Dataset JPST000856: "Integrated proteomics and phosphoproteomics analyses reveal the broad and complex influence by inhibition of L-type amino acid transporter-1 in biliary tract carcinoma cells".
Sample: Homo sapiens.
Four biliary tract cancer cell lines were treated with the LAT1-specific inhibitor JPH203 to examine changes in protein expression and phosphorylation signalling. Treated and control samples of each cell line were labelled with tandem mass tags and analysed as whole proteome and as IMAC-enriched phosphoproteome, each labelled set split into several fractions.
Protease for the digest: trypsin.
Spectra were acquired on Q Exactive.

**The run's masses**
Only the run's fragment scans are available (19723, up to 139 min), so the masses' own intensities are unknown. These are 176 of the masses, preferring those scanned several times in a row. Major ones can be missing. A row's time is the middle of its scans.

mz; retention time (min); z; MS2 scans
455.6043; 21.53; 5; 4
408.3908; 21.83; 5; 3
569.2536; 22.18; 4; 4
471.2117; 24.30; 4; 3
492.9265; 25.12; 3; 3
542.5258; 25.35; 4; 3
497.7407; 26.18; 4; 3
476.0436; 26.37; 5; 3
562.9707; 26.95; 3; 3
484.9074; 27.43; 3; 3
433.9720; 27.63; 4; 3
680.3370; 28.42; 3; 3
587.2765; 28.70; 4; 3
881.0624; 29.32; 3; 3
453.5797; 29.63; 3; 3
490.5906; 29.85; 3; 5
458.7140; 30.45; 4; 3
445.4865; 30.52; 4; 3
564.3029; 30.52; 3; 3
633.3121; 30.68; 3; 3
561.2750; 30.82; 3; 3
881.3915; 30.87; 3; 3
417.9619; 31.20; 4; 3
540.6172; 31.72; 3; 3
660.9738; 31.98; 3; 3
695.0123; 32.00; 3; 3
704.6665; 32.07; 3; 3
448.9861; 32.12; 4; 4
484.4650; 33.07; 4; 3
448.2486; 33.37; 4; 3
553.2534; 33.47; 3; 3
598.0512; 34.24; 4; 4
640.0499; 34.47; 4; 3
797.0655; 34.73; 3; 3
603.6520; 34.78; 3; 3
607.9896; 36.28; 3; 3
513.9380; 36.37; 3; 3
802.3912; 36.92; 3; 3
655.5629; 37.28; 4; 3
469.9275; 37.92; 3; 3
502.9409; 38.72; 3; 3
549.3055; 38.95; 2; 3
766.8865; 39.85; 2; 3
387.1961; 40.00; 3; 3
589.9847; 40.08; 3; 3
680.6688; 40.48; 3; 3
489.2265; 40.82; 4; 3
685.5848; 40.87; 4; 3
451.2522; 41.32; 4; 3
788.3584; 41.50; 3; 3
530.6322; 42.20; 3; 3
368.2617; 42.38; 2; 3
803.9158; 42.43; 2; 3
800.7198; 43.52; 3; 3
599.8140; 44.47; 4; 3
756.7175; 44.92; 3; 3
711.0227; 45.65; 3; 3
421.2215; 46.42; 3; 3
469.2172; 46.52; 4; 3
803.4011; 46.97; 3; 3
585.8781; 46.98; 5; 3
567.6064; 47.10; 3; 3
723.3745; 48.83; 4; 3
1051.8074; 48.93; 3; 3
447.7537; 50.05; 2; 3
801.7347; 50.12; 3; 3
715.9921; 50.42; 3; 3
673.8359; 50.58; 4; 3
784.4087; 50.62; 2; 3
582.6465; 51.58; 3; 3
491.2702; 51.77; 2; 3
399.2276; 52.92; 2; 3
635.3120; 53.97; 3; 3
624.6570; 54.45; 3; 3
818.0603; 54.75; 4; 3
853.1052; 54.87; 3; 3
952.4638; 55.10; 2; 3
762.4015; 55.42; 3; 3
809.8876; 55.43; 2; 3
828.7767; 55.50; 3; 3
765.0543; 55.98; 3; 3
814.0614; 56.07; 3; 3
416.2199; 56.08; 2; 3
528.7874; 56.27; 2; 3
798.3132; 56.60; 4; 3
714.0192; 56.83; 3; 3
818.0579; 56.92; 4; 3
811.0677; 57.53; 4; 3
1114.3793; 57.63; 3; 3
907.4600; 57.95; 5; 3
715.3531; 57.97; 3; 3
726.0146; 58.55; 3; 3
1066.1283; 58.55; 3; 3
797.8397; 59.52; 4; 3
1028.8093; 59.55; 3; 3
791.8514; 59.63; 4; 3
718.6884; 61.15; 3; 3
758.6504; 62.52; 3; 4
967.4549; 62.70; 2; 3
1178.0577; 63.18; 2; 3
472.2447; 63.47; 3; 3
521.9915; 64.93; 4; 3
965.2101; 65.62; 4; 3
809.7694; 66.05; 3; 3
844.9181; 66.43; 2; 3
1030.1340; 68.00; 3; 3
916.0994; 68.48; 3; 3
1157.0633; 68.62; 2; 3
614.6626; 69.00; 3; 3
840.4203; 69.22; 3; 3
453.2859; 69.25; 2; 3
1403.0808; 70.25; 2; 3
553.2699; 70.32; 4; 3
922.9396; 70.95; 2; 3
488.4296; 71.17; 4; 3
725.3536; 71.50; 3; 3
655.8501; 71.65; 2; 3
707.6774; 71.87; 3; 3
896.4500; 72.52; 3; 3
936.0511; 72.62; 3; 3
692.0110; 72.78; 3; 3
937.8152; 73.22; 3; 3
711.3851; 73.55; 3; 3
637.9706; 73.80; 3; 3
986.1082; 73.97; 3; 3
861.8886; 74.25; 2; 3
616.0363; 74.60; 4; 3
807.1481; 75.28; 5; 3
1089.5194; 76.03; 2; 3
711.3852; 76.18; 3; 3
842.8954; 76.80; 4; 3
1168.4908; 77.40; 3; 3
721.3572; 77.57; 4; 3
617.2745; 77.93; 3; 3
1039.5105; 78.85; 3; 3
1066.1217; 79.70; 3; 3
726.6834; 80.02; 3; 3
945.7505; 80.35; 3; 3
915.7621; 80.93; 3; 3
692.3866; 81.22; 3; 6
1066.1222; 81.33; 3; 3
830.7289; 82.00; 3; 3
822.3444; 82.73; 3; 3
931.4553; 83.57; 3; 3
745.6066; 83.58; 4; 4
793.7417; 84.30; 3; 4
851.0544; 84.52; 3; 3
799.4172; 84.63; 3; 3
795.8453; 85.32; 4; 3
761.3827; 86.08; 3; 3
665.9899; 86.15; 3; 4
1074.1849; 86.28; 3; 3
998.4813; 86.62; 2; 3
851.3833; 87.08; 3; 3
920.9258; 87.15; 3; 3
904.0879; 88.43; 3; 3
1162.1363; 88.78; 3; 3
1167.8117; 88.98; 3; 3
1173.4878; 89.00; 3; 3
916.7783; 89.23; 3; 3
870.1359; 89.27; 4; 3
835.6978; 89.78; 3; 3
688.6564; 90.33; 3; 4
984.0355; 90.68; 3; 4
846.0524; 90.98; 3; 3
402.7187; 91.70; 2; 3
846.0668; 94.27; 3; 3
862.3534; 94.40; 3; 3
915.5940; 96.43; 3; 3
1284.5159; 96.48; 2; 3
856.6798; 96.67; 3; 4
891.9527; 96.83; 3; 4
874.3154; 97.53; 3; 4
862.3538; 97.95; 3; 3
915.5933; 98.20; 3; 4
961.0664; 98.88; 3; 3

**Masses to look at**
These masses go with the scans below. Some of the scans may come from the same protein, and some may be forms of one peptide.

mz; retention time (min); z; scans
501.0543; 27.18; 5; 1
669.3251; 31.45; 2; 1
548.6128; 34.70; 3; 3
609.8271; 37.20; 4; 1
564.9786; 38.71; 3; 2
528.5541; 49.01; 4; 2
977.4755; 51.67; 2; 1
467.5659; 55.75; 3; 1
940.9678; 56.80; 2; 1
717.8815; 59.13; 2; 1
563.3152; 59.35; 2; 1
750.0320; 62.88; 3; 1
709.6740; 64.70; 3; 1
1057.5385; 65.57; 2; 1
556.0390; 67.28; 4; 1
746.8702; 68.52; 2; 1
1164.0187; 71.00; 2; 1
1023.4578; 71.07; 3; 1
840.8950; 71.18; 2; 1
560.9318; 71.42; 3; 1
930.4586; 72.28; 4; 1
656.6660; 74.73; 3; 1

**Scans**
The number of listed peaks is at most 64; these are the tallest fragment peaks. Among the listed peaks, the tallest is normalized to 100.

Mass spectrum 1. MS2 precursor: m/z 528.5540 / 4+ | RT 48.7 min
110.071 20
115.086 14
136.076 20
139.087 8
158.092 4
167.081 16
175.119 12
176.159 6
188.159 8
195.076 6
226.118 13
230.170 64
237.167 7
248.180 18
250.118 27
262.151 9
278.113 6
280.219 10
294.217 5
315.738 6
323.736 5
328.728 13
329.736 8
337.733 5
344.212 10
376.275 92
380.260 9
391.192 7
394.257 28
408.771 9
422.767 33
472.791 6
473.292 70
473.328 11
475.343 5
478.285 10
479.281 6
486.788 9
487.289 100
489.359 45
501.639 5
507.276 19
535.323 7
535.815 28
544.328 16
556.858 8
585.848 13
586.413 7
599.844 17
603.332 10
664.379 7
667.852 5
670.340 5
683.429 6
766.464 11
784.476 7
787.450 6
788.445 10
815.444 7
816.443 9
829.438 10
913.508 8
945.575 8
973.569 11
Leading candidate: no peptide assigned

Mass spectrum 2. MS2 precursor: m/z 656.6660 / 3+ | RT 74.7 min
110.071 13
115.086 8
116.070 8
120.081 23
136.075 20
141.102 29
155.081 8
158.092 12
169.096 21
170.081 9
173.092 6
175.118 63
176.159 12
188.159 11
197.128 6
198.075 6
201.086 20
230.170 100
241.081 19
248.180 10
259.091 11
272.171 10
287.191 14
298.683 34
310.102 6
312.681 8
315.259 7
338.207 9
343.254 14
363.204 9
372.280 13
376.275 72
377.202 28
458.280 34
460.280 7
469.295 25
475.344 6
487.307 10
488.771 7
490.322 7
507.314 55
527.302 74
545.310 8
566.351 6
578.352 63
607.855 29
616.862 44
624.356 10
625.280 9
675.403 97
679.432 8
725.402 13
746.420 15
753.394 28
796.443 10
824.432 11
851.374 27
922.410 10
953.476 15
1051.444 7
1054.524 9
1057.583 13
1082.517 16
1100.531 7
Leading candidate: [+229.1629]-LDS[+79.9663]PEAEELPAMK[+229.1629], very high
Source protein: Transcription initiation factor TFIID subunit 3 (TAF3, Q5VWG9)
Fragment assignments: y1 at 376.28; y2 at 507.31; y3 at 578.35; y4 at 675.40; y4²⁺ at 338.21; b1 at 343.25; b2 at 458.28; b3 at 625.28; b5 at 851.37; b6 at 922.41; b7 at 1051.44; b3-H3PO4 at 527.30; b4-H3PO4 at 624.36; b5-H3PO4 at 753.39; b6-H3PO4 at 824.43; b7-H3PO4 at 953.48; b8-H3PO4 at 1082.52; a1 at 315.26; int PA-CO at 141.10; int PA at 169.10; int EA-CO at 173.09; int EA at 201.09; int EE-H2O at 241.08; int EE at 259.09; whole tag at 230.17

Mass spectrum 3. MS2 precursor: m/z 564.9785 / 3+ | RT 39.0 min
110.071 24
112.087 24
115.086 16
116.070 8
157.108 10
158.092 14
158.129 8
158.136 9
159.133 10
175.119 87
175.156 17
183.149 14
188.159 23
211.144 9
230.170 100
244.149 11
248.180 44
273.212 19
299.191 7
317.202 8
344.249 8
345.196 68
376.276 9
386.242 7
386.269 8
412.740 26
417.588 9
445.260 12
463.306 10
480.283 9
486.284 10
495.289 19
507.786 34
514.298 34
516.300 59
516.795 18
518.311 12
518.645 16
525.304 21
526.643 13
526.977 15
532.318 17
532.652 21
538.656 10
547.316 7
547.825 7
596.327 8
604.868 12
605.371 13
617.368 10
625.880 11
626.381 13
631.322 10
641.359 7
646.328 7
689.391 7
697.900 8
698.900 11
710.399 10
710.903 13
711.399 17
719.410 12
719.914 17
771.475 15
Leading candidate: no reliable match

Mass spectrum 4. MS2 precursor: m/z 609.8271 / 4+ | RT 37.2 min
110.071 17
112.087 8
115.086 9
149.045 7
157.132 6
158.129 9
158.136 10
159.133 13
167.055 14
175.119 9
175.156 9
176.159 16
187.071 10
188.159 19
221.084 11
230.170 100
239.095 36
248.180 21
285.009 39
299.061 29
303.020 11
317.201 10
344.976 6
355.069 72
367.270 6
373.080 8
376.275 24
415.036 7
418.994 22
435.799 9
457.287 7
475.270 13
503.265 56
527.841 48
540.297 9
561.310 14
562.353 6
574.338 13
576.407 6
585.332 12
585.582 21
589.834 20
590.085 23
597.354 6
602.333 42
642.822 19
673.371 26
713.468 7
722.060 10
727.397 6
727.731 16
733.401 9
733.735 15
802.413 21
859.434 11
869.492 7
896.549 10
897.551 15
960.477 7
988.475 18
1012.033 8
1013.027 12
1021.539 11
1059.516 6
Leading candidate: [+229.1629]-SGEVAEGEARS[+79.9663]PSHK[+229.1629]K[+229.1629], very high
Source protein: E3 SUMO-protein ligase CBX4 (CBX4, O00257)
Fragment assignments: y1 at 376.28; y2²⁺ at 367.27; y3²⁺ at 435.80; y5²⁺ at 527.84; b1 at 317.20; b3 at 503.27; b4 at 602.33; b5 at 673.37; b6 at 802.41; b7 at 859.43; b8 at 988.48; b9 at 1059.52; y6-H3PO4²⁺ at 562.35; b11-H3PO4²⁺ at 642.82; a3 at 475.27; a4 at 574.34; a8 at 960.48; precursor-H3PO4⁴⁺ at 585.33; H immonium at 110.07; R-NH3 immonium at 112.09; whole tag at 230.17; precursor-H3PO4⁴⁺+i at 585.58

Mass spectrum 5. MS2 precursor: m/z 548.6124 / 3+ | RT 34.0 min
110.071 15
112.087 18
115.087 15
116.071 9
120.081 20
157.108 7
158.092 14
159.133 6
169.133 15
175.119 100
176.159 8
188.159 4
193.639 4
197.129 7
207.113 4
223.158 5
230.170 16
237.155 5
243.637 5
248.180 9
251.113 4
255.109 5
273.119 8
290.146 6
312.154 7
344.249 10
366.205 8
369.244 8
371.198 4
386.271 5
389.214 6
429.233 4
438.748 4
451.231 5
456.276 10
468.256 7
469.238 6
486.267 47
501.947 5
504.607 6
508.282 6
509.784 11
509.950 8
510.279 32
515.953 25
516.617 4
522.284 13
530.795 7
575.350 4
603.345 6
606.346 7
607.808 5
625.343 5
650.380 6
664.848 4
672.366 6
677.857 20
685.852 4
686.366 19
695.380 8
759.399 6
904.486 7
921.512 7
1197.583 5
Leading candidate: [+229.1629]-RSFS[+79.9663]SQRPVDR, high or [+229.1629]-RSFSS[+79.9663]QRPVDR, very low
The doubt is over which residue is modified.
Source protein: Protein PRRC2C (PRRC2C, Q9Y520)
Fragment assignments, taking the likeliest candidate: y1 at 175.12; y2 at 290.15; y3 at 389.21; y4 at 486.27; y4²⁺ at 243.64; y7²⁺ at 429.23; b1 at 386.27; b1²⁺ at 193.64; b2²⁺ at 237.16; y1-H2O at 157.11; y1-NH3 at 158.09; y2-NH3 at 273.12; y4-H2O at 468.26; y4-NH3 at 469.24; y5-NH3 at 625.34; b2-NH3 at 456.28; b3-NH3 at 603.35; b6-H3PO4 at 904.49; b7-H3PO4²⁺ at 530.80; b10-H3PO4²⁺ at 686.37; precursor-H3PO4³⁺ at 515.95; int PV-CO at 169.13; int PV at 197.13; int PVD at 312.15; R-NH3 immonium at 112.09; F immonium at 120.08; whole tag at 230.17

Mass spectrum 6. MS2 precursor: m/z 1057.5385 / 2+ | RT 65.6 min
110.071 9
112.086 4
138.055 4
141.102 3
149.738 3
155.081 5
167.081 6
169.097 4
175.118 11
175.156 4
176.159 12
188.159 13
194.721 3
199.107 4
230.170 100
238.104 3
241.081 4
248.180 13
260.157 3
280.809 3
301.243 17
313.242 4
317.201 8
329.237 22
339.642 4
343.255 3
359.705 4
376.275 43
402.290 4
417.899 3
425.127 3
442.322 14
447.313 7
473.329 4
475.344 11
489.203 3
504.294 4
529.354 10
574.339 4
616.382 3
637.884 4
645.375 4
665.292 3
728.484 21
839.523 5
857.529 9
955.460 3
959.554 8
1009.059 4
Leading candidate: [+229.1629]-VLSST[+79.9663]SEEDEPGVVK[+229.1629], low or [+229.1629]-VLSSTS[+79.9663]EEDEPGVVK[+229.1629], low or [+229.1629]-VLSS[+79.9663]TSEEDEPGVVK[+229.1629], very low
The doubt is over which residue is modified.
Source protein: Nuclear receptor coactivator 7 (NCOA7, Q8NI08)
Fragment assignments, taking the likeliest candidate: y1 at 376.28; y2 at 475.34; y5 at 728.48; y6 at 857.53; b1 at 329.24; b2 at 442.32; b3 at 529.35; b4 at 616.38; y6-H2O at 839.52; a1 at 301.24; whole tag at 230.17

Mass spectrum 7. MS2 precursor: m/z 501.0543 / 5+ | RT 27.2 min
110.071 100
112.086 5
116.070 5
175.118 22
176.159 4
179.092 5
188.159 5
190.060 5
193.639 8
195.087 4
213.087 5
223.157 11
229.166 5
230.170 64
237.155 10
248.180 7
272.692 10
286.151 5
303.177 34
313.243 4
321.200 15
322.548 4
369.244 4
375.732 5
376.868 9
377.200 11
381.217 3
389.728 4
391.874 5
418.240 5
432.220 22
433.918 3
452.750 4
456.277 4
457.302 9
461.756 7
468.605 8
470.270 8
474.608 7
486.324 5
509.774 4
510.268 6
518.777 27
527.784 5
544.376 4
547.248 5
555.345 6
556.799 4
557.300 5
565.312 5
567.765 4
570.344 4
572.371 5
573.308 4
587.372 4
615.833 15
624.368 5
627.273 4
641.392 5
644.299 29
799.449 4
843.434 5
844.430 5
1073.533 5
Leading candidate: [+229.1629]-RSVS[+79.9663]HGSNHTQK[+229.1629]PDEQR, very high
Source protein: Protein PRRC2C (PRRC2C, Q9Y520)
Fragment assignments: y1 at 175.12; y2 at 303.18; y3 at 432.22; y4 at 547.25; y5 at 644.30; y7²⁺ at 565.31; y8²⁺ at 615.83; b1²⁺ at 193.64; b2²⁺ at 237.16; b3 at 572.37; b8²⁺ at 567.77; y2-NH3 at 286.15; y5-NH3 at 627.27; y7-NH3²⁺ at 556.80; b2-NH3 at 456.28; b3-NH3 at 555.35; b4-H3PO4 at 641.39; b4-H3PO4²⁺ at 321.20; b5-H3PO4²⁺ at 389.73; b6-H3PO4²⁺ at 418.24; b7-H3PO4²⁺ at 461.76; b8-H3PO4²⁺ at 518.78; a3 at 544.38; int HG at 195.09; int PD at 213.09; int QK[+229.1629] at 486.32; int K[+229.1629]PD at 570.34; int TQK[+229.1629] at 587.37; H immonium at 110.07; R-NH3 immonium at 112.09; whole tag at 230.17; y7-NH3²⁺+i at 557.30

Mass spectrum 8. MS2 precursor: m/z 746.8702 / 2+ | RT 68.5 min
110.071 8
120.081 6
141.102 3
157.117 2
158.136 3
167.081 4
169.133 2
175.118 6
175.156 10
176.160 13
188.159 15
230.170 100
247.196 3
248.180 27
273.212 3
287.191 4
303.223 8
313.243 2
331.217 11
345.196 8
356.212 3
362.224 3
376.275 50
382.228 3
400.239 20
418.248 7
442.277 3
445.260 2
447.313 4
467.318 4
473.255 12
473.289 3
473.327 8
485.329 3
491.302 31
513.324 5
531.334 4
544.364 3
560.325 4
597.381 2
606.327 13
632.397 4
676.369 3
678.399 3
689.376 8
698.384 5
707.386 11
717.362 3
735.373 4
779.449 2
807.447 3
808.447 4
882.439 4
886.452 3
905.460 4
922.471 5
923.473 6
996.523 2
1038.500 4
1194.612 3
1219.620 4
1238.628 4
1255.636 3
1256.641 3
Leading candidate: no confident match

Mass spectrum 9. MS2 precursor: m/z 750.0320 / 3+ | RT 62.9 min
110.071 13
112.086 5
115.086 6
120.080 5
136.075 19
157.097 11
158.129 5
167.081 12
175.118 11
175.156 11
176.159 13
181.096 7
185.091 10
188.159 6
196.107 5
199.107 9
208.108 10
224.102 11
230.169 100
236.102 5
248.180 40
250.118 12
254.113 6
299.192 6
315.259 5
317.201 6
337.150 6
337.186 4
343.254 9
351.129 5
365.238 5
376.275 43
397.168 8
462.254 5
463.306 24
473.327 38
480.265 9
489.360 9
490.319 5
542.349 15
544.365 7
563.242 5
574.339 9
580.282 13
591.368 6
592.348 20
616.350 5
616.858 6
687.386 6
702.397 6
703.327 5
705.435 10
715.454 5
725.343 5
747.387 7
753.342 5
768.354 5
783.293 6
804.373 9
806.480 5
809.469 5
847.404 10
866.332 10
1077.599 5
Leading candidate: [+229.1629]-SPC[+57.0215]ETISS[+79.9663]PSSTLESK[+229.1629], moderate or [+229.1629]-SPC[+57.0215]ETIS[+79.9663]SPSSTLESK[+229.1629], very low or [+229.1629]-S[+79.9663]PC[+57.0215]ETISSPSSTLESK[+229.1629], very low
The doubt is over which residue is modified.
Source protein: Protein TANC1 (TANC1, Q9C0D5)
Fragment assignments, taking the likeliest candidate: y1 at 376.28; y2 at 463.31; y3 at 592.35; y4 at 705.44; y5 at 806.48; y8 at 1077.60; b1 at 317.20; b4 at 703.33; b5 at 804.37; y3-H2O at 574.34; whole tag at 230.17

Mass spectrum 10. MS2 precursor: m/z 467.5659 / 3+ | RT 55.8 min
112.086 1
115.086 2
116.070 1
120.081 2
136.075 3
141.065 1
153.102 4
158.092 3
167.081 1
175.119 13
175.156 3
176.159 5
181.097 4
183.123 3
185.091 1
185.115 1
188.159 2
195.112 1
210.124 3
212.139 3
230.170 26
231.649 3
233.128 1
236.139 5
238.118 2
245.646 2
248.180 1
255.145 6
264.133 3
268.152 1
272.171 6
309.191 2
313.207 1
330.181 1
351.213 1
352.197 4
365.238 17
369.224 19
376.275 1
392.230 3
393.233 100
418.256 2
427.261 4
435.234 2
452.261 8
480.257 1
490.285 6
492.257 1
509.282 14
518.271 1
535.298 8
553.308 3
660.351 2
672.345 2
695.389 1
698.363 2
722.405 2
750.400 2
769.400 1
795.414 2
Leading candidate: [+229.1629]-YPPYTT[+79.9663]PPR, high
Source protein: Kinesin-like protein KIF1C (KIF1C, O43896)
Fragment assignments: y1 at 175.12; y2 at 272.17; y3 at 369.22; y3²⁺ at 185.12; b1 at 393.23; b2 at 490.29; b4 at 750.40; y1-NH3 at 158.09; y2-NH3 at 255.15; y3-H2O at 351.21; y3-NH3 at 352.20; y4-H3PO4 at 452.26; y5-H3PO4 at 553.31; a1 at 365.24; a4 at 722.41; int PP at 195.11; R-NH3 immonium at 112.09; Y immonium at 136.08; whole tag at 230.17

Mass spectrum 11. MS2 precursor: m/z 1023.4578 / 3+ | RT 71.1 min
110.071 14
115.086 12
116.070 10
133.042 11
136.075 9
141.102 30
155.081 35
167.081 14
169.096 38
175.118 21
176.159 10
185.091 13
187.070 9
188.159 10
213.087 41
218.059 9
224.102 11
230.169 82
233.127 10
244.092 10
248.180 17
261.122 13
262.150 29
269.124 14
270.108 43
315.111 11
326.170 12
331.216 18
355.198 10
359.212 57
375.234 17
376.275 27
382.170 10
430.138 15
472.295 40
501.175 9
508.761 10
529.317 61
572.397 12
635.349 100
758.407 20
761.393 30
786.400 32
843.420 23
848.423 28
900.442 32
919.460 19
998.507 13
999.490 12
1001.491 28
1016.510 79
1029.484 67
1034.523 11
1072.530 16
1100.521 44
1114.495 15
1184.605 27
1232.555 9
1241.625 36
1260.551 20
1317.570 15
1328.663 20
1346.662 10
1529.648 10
Leading candidate: [+229.1629]-ELGPC[+57.0215]GGEAC[+57.0215]GPDLSGPAPASGS[+79.9663]PYLSR, very high
Source protein: Serine/threonine-protein kinase LMTK2 (LMTK2, Q8IWU2)
Fragment assignments: y1 at 175.12; y2 at 262.15; y3 at 375.23; y5 at 635.35; y10 at 1114.50; b1 at 359.21; b2 at 472.30; b3 at 529.32; b5 at 786.40; b6 at 843.42; b7 at 900.44; b8 at 1029.48; b9 at 1100.52; b10 at 1260.55; b11 at 1317.57; b13 at 1529.65; y7-H3PO4 at 761.39; y8-H3PO4 at 848.42; y9-H3PO4 at 919.46; y10-H3PO4 at 1016.51; y10-H3PO4²⁺ at 508.76; y12-H3PO4 at 1184.61; y13-H3PO4 at 1241.63; y14-H3PO4 at 1328.66; a1 at 331.22; a5 at 758.41; a8 at 1001.49; a9 at 1072.53; a10 at 1232.56; int PA-CO at 141.10; int GP at 155.08; int PA at 169.10; int PD-CO at 185.09; int GE at 187.07; int PD at 213.09; int C[+57.0215]G at 218.06; int PY-CO at 233.13; int GGE at 244.09; int PY at 261.12; int GPD at 270.11; int GPC[+57.0215] at 315.11; int PDL at 326.17; int LSGP at 355.20; int C[+57.0215]GPD at 430.14; int PC[+57.0215]GGE at 501.18; C(cam) immonium at 133.04; Y immonium at 136.08; whole tag at 230.17

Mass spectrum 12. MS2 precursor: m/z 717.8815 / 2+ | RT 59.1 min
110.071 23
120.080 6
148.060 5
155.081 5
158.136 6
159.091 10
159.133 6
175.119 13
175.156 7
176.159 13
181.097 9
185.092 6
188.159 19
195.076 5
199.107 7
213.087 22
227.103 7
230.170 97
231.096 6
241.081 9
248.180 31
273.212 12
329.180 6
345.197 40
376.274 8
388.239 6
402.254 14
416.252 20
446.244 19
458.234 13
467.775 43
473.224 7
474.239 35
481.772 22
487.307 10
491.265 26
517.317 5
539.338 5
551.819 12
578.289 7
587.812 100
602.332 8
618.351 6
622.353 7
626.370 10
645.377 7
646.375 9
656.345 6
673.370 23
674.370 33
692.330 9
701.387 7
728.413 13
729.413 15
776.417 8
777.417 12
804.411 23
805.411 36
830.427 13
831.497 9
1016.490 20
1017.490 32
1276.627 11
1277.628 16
Leading candidate: unassigned

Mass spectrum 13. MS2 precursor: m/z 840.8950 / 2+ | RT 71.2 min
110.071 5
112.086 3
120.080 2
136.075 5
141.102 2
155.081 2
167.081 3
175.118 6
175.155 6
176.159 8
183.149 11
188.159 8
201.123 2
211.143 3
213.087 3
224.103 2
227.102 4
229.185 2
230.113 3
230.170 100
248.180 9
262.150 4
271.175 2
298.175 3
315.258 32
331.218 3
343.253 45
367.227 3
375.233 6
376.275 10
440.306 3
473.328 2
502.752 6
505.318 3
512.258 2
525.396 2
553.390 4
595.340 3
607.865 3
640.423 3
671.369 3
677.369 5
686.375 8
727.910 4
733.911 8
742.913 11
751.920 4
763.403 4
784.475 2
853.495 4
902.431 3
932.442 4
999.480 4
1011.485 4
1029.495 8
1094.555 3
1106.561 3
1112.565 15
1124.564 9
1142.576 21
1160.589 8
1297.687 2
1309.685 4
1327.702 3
Leading candidate: [+229.1629]-LPISSGS[+79.9663]TSS[+79.9663]SRI, very low or [+229.1629]-LPISSGS[+79.9663]TS[+79.9663]SSRI, very low or [+229.1629]-LPISSGS[+79.9663]T[+79.9663]SSSRI, very low or [+229.1629]-LPISSGSTS[+79.9663]S[+79.9663]SRI, very low
The doubt is over which residue is modified.
Source protein: Adhesion G-protein coupled receptor G1 (ADGRG1, Q9Y653), if the peptide is right
Fragment assignments, taking the likeliest candidate: y3 at 375.23; b1 at 343.25; b2 at 440.31; b3 at 553.39; b4 at 640.42; b6 at 784.48; y2-NH3 at 271.18; b7-H3PO4 at 853.50; a1 at 315.26; a3 at 525.40; int PIS at 298.18; R-NH3 immonium at 112.09; whole tag at 230.17

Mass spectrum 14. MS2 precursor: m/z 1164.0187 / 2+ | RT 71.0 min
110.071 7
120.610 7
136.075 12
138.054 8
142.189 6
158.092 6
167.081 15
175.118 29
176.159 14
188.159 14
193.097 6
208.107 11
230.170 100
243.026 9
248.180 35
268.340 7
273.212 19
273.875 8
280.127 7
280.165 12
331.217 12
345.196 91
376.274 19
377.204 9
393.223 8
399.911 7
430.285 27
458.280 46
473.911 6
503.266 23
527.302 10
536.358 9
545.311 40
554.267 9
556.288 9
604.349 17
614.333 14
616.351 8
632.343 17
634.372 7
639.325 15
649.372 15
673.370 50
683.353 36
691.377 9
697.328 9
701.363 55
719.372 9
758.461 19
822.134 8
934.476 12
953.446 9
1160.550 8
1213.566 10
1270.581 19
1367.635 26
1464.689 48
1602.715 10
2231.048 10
Leading candidate: [+229.1629]-DLSSSPPGPY[+79.9663]GQEM[+15.9949]YAFR, low or [+229.1629]-DLSSS[+79.9663]PPGPYGQEM[+15.9949]YAFR, very low
The doubt is over which residue is modified.
Source protein: 5'-AMP-activated protein kinase subunit beta-2 (PRKAB2, O43741)
Fragment assignments, taking the likeliest candidate: y1 at 175.12; y3 at 393.22; y4 at 556.29; b1 at 345.20; b2 at 458.28; b3 at 545.31; b4 at 632.34; b5 at 719.37; y1-NH3 at 158.09; y5-CH4SO at 639.33; y8-CH4SO at 953.45; b3-H2O at 527.30; b4-H2O at 614.33; b5-H2O at 701.36; a2 at 430.29; a4 at 604.35; a5 at 691.38; Y immonium at 136.08; whole tag at 230.17

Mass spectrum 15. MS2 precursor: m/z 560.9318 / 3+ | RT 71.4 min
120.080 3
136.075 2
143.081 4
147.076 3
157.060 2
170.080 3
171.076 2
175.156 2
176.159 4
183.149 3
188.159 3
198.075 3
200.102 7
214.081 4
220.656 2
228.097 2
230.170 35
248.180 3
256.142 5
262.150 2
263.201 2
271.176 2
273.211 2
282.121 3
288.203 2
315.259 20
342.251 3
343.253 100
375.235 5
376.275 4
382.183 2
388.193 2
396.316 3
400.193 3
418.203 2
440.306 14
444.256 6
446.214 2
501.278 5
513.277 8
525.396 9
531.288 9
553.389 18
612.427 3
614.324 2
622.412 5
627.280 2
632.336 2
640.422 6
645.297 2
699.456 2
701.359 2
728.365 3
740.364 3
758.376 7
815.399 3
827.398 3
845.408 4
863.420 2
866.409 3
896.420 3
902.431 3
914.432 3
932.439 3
Leading candidate: [+229.1629]-LPISSGS[+79.9663]TSS[+79.9663]SRI, very low or [+229.1629]-LPISS[+79.9663]GSTSS[+79.9663]SRI, very low or [+229.1629]-LPIS[+79.9663]SGSTSS[+79.9663]SRI, very low or [+229.1629]-LPISSGS[+79.9663]TS[+79.9663]SSRI, very low
The doubt is over which residue is modified.
Source protein: Adhesion G-protein coupled receptor G1 (ADGRG1, Q9Y653), if the peptide is right
Fragment assignments, taking the likeliest candidate: y2 at 288.20; y3 at 375.24; b1 at 343.25; b2 at 440.31; b3 at 553.39; b4 at 640.42; y2-NH3 at 271.18; y4-H3PO4 at 444.26; y5-H3PO4 at 531.29; y6-H3PO4 at 632.34; b4-H2O at 622.41; a1 at 315.26; a3 at 525.40; a4 at 612.43; whole tag at 230.17

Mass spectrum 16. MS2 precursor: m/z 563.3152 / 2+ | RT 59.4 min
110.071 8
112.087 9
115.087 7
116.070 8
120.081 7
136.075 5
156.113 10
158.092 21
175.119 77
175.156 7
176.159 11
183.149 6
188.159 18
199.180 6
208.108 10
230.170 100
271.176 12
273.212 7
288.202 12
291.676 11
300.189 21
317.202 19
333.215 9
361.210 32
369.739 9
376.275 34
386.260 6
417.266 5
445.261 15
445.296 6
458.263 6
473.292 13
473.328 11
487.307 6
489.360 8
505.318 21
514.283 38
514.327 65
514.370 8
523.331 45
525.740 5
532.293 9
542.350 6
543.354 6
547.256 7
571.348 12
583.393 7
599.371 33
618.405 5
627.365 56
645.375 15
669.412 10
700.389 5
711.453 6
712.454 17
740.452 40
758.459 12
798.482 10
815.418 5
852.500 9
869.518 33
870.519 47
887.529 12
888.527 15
Leading candidate: [+229.1629]-SQS[+79.9663]LLLR, high
Source protein: DEP domain-containing protein 1A (DEPDC1, Q5TB30)
Fragment assignments: y1 at 175.12; y2 at 288.20; y4 at 514.37; b1 at 317.20; b2 at 445.26; y1-NH3 at 158.09; y2-NH3 at 271.18; y5-H3PO4 at 583.39; y6-H3PO4 at 711.45; b3-H3PO4 at 514.28; b4-H3PO4 at 627.37; b5-H3PO4 at 740.45; a2 at 417.27; precursor-H3PO4²⁺ at 514.33; R-NH3 immonium at 112.09; whole tag at 230.17

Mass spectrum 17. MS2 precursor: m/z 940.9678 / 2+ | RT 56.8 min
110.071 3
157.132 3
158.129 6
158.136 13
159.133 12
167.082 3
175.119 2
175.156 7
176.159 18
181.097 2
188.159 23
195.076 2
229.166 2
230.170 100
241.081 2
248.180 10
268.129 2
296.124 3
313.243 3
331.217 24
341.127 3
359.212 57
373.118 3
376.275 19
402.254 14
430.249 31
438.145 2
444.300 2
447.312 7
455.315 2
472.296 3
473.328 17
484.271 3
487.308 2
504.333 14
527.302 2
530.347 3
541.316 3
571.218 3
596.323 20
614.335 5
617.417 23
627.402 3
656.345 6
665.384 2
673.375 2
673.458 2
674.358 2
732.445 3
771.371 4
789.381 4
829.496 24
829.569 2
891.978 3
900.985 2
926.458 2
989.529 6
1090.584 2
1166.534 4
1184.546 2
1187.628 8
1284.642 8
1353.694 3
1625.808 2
Leading candidate: [+229.1629]-EAPS[+79.9663]PTC[+57.0215]PDLGAK[+229.1629], very high
Source protein: E3 SUMO-protein ligase CBX4 (CBX4, O00257)
Fragment assignments: y1 at 376.28; y2 at 447.31; y3 at 504.33; y4 at 617.42; y5 at 732.45; y6 at 829.50; y7 at 989.53; y8 at 1090.58; y9 at 1187.63; b1 at 359.21; b2 at 430.25; b3 at 527.30; y3-NH3 at 487.31; y11-H3PO4 at 1353.69; b4-H3PO4 at 596.32; b9-H3PO4 at 1166.53; a1 at 331.22; a2 at 402.25; precursor-H3PO4²⁺ at 891.98; int C[+57.0215]PD at 373.12; int PTC[+57.0215]PD at 571.22; whole tag at 230.17

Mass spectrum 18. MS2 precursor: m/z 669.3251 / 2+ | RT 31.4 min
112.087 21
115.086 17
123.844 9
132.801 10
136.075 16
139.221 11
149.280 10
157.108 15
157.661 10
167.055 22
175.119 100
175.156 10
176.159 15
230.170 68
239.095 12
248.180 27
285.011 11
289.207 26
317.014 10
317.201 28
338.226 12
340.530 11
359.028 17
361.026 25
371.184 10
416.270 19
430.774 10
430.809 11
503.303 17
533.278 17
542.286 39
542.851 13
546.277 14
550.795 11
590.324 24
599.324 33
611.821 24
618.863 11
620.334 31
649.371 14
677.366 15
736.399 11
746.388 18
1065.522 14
Leading candidate: [+229.1629]-SVSSSS[+79.9663]YRR, high or [+229.1629]-SVSSS[+79.9663]SYRR, very low or [+229.1629]-SVSSSSY[+79.9663]RR, very low
The doubt is over which residue is modified.
Source protein: Vimentin (VIM, P08670)
Fragment assignments, taking the likeliest candidate: y1 at 175.12; b1 at 317.20; b2 at 416.27; b3 at 503.30; b5 at 677.37; y1-H2O at 157.11; b6-H3PO4 at 746.39; b8-H3PO4²⁺ at 533.28; a1 at 289.21; a5 at 649.37; precursor-H3PO4²⁺ at 620.33; R-NH3 immonium at 112.09; Y immonium at 136.08; whole tag at 230.17

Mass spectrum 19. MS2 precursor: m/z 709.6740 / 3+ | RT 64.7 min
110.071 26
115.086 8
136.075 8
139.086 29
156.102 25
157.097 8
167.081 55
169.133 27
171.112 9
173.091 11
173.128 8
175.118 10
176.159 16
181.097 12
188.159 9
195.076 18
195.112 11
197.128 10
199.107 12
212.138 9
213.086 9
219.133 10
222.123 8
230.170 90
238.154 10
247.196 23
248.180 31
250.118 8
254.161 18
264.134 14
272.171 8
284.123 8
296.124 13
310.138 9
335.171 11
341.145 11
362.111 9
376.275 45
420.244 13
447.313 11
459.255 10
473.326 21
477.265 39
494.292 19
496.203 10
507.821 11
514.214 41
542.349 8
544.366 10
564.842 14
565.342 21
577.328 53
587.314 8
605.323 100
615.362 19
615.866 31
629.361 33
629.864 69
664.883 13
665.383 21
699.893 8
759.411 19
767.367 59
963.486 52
Leading candidate: no peptide assigned

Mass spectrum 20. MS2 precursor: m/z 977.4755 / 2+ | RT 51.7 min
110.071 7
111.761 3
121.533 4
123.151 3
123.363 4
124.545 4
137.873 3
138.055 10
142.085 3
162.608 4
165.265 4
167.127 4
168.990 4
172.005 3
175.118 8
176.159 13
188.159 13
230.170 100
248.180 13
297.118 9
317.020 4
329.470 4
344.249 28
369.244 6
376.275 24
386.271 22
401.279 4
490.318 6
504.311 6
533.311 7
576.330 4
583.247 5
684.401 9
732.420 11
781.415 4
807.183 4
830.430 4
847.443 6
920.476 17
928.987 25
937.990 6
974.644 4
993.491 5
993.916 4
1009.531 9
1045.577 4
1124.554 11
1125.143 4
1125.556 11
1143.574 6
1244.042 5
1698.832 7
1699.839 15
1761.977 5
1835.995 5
Leading candidate: [+229.1629]-RYYS[+79.9663]IDDNQNK[+229.1629], very high
Source protein: Nuclear receptor coactivator 7 (NCOA7, Q8NI08)
Fragment assignments: y1 at 376.28; y2 at 490.32; y4 at 732.42; y5 at 847.44; b1 at 386.27; b4-H3PO4 at 781.42; b6-H3PO4 at 1009.53; b7-H3PO4 at 1124.55; a3 at 684.40; whole tag at 230.17; b7-H3PO4+i at 1125.56

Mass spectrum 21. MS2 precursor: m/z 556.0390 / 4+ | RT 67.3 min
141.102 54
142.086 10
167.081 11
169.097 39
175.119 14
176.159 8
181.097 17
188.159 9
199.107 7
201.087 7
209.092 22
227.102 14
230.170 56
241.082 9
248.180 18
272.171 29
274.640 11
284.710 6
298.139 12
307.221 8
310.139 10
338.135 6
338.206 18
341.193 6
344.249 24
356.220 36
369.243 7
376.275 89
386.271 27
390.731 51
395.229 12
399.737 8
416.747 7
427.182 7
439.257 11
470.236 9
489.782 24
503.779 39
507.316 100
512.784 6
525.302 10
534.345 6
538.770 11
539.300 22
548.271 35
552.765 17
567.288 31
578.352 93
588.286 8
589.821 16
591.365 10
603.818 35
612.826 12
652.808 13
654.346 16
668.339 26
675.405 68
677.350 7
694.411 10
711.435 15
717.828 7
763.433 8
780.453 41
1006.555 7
Compared with scan 2, this peptide measures about 253.15 Da heavier. The peaks in common include scan 2's y1, y2, y3, y4 and y4²⁺. Moved by the same mass: scan 2's b2 to 711.44 (b4 here).
Leading candidate: [+229.1629]-RPLDS[+79.9663]PEAEELPAMK[+229.1629], very high
Source protein: Transcription initiation factor TFIID subunit 3 (TAF3, Q5VWG9)
Fragment assignments: y1 at 376.28; y2 at 507.32; y3 at 578.35; y4 at 675.41; y4²⁺ at 338.21; b1 at 386.27; b4 at 711.44; b4²⁺ at 356.22; b7²⁺ at 552.77; b8²⁺ at 588.29; b9²⁺ at 652.81; b4-NH3 at 694.41; b5-H3PO4 at 780.45; b5-H3PO4²⁺ at 390.73; b6-H3PO4²⁺ at 439.26; b7-H3PO4 at 1006.56; b7-H3PO4²⁺ at 503.78; b8-H3PO4²⁺ at 539.30; b9-H3PO4²⁺ at 603.82; b10-H3PO4²⁺ at 668.34; int PA-CO at 141.10; int PA at 169.10; int PE-CO at 199.11; int EA at 201.09; int PE-H2O at 209.09; int PE at 227.10; int PEA at 298.14; int PEAE at 427.18; whole tag at 230.17

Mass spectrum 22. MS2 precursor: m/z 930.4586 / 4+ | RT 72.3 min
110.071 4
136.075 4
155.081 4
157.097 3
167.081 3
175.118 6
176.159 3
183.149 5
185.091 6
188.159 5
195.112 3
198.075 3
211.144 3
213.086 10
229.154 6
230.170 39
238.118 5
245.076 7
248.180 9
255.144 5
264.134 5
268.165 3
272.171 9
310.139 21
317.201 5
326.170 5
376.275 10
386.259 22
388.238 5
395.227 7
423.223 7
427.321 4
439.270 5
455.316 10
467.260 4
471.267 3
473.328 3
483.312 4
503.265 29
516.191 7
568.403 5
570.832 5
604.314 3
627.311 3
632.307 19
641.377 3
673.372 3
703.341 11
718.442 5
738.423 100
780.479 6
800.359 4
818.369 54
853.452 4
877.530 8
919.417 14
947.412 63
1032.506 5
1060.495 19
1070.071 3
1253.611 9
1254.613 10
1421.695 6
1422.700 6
Leading candidate: [+229.1629]-SADEADELPPDLPK[+229.1629]PPS[+79.9663]PAPSSEDPGLAQPR, very high
Source protein: Bromo adjacent homology domain-containing 1 protein (BAHD1, Q8TBE0)
Fragment assignments: y1 at 175.12; y2 at 272.17; y4 at 471.27; y6 at 641.38; y7 at 738.42; y8 at 853.45; y12 at 1253.61; y12²⁺ at 627.31; y14 at 1421.70; b1 at 317.20; b2 at 388.24; b3 at 503.27; b4 at 632.31; b5 at 703.34; b6 at 818.37; b7 at 947.41; b8 at 1060.50; b10 at 1254.61; y2-NH3 at 255.14; y19-H3PO4²⁺ at 1070.07; b6-H2O at 800.36; a4 at 604.31; a7 at 919.42; a8 at 1032.51; int PG at 155.08; int PS-CO at 157.10; int PS-H2O at 167.08; int LP-CO at 183.15; int PS at 185.09; int PP at 195.11; int LP at 211.14; int PD at 213.09; int DE at 245.08; int PGL at 268.17; int PPD at 310.14; int PDL at 326.17; int LPPD at 423.22; int PK[+229.1629]-CO at 427.32; int PK[+229.1629] at 455.32; int PGLAQ at 467.26; int PSSED at 516.19; int LPK[+229.1629] at 568.40; int PDLPK[+229.1629] at 780.48; int PPDLPK[+229.1629] at 877.53; whole tag at 230.17; y14+i at 1422.70

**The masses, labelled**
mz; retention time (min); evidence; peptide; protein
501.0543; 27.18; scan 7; [+229.1629]-RSVS[+79.9663]HGSNHTQK[+229.1629]PDEQR; PRRC2C
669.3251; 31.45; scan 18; [+229.1629]-SVSSSS[+79.9663]YRR (site uncertain); VIM
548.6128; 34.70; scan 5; [+229.1629]-RSFS[+79.9663]SQRPVDR (site uncertain); PRRC2C
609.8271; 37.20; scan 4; [+229.1629]-SGEVAEGEARS[+79.9663]PSHK[+229.1629]K[+229.1629]; CBX4
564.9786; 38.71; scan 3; no label; -
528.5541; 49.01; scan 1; no label; -
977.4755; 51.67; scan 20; [+229.1629]-RYYS[+79.9663]IDDNQNK[+229.1629]; NCOA7
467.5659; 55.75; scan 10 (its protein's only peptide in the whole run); [+229.1629]-YPPYTT[+79.9663]PPR; KIF1C (rests on one peptide)
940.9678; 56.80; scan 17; [+229.1629]-EAPS[+79.9663]PTC[+57.0215]PDLGAK[+229.1629]; CBX4
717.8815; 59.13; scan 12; no label; -
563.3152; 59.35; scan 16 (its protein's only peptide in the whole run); [+229.1629]-SQS[+79.9663]LLLR; DEPDC1 (rests on one peptide)
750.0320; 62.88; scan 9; [+229.1629]-SPC[+57.0215]ETISS[+79.9663]PSSTLESK[+229.1629] (site uncertain); TANC1
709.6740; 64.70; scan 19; no label; -
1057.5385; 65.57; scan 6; [+229.1629]-VLSST[+79.9663]SEEDEPGVVK[+229.1629] (site uncertain); NCOA7
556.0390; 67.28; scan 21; [+229.1629]-RPLDS[+79.9663]PEAEELPAMK[+229.1629]; TAF3
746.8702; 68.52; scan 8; no label; -
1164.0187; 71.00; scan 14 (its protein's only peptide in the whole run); [+229.1629]-DLSSSPPGPY[+79.9663]GQEM[+15.9949]YAFR (site uncertain); PRKAB2 (rests on one peptide)
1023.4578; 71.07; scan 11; [+229.1629]-ELGPC[+57.0215]GGEAC[+57.0215]GPDLSGPAPASGS[+79.9663]PYLSR; LMTK2
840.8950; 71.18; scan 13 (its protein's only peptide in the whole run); [+229.1629]-LPISSGS[+79.9663]TSS[+79.9663]SRI (only a guess); ADGRG1, if the peptide is right (rests on one peptide)
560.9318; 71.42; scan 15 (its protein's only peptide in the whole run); [+229.1629]-LPISSGS[+79.9663]TSS[+79.9663]SRI (only a guess); ADGRG1, if the peptide is right (rests on one peptide)
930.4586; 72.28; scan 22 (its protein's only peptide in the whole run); [+229.1629]-SADEADELPPDLPK[+229.1629]PPS[+79.9663]PAPSSEDPGLAQPR; BAHD1 (rests on one peptide)
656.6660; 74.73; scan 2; [+229.1629]-LDS[+79.9663]PEAEELPAMK[+229.1629]; TAF3

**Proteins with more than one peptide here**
- Scans 2 and 21: 2 peptides of Transcription initiation factor TFIID subunit 3 (TAF3, Q5VWG9). These scans cover residues 179-193 of its 929 residues.
- Scans 4 and 17: 2 peptides of E3 SUMO-protein ligase CBX4 (CBX4, O00257). These scans cover residues 179-191 and 281-296 of its 560 residues.
- Scans 5 and 7: 2 peptides of Protein PRRC2C (PRRC2C, Q9Y520). These scans cover residues 923-939 and 1541-1551 of its 2896 residues.
- Scans 6 and 20: 2 peptides of Nuclear receptor coactivator 7 (NCOA7, Q8NI08). These scans cover residues 86-96 and 206-220 of its 942 residues.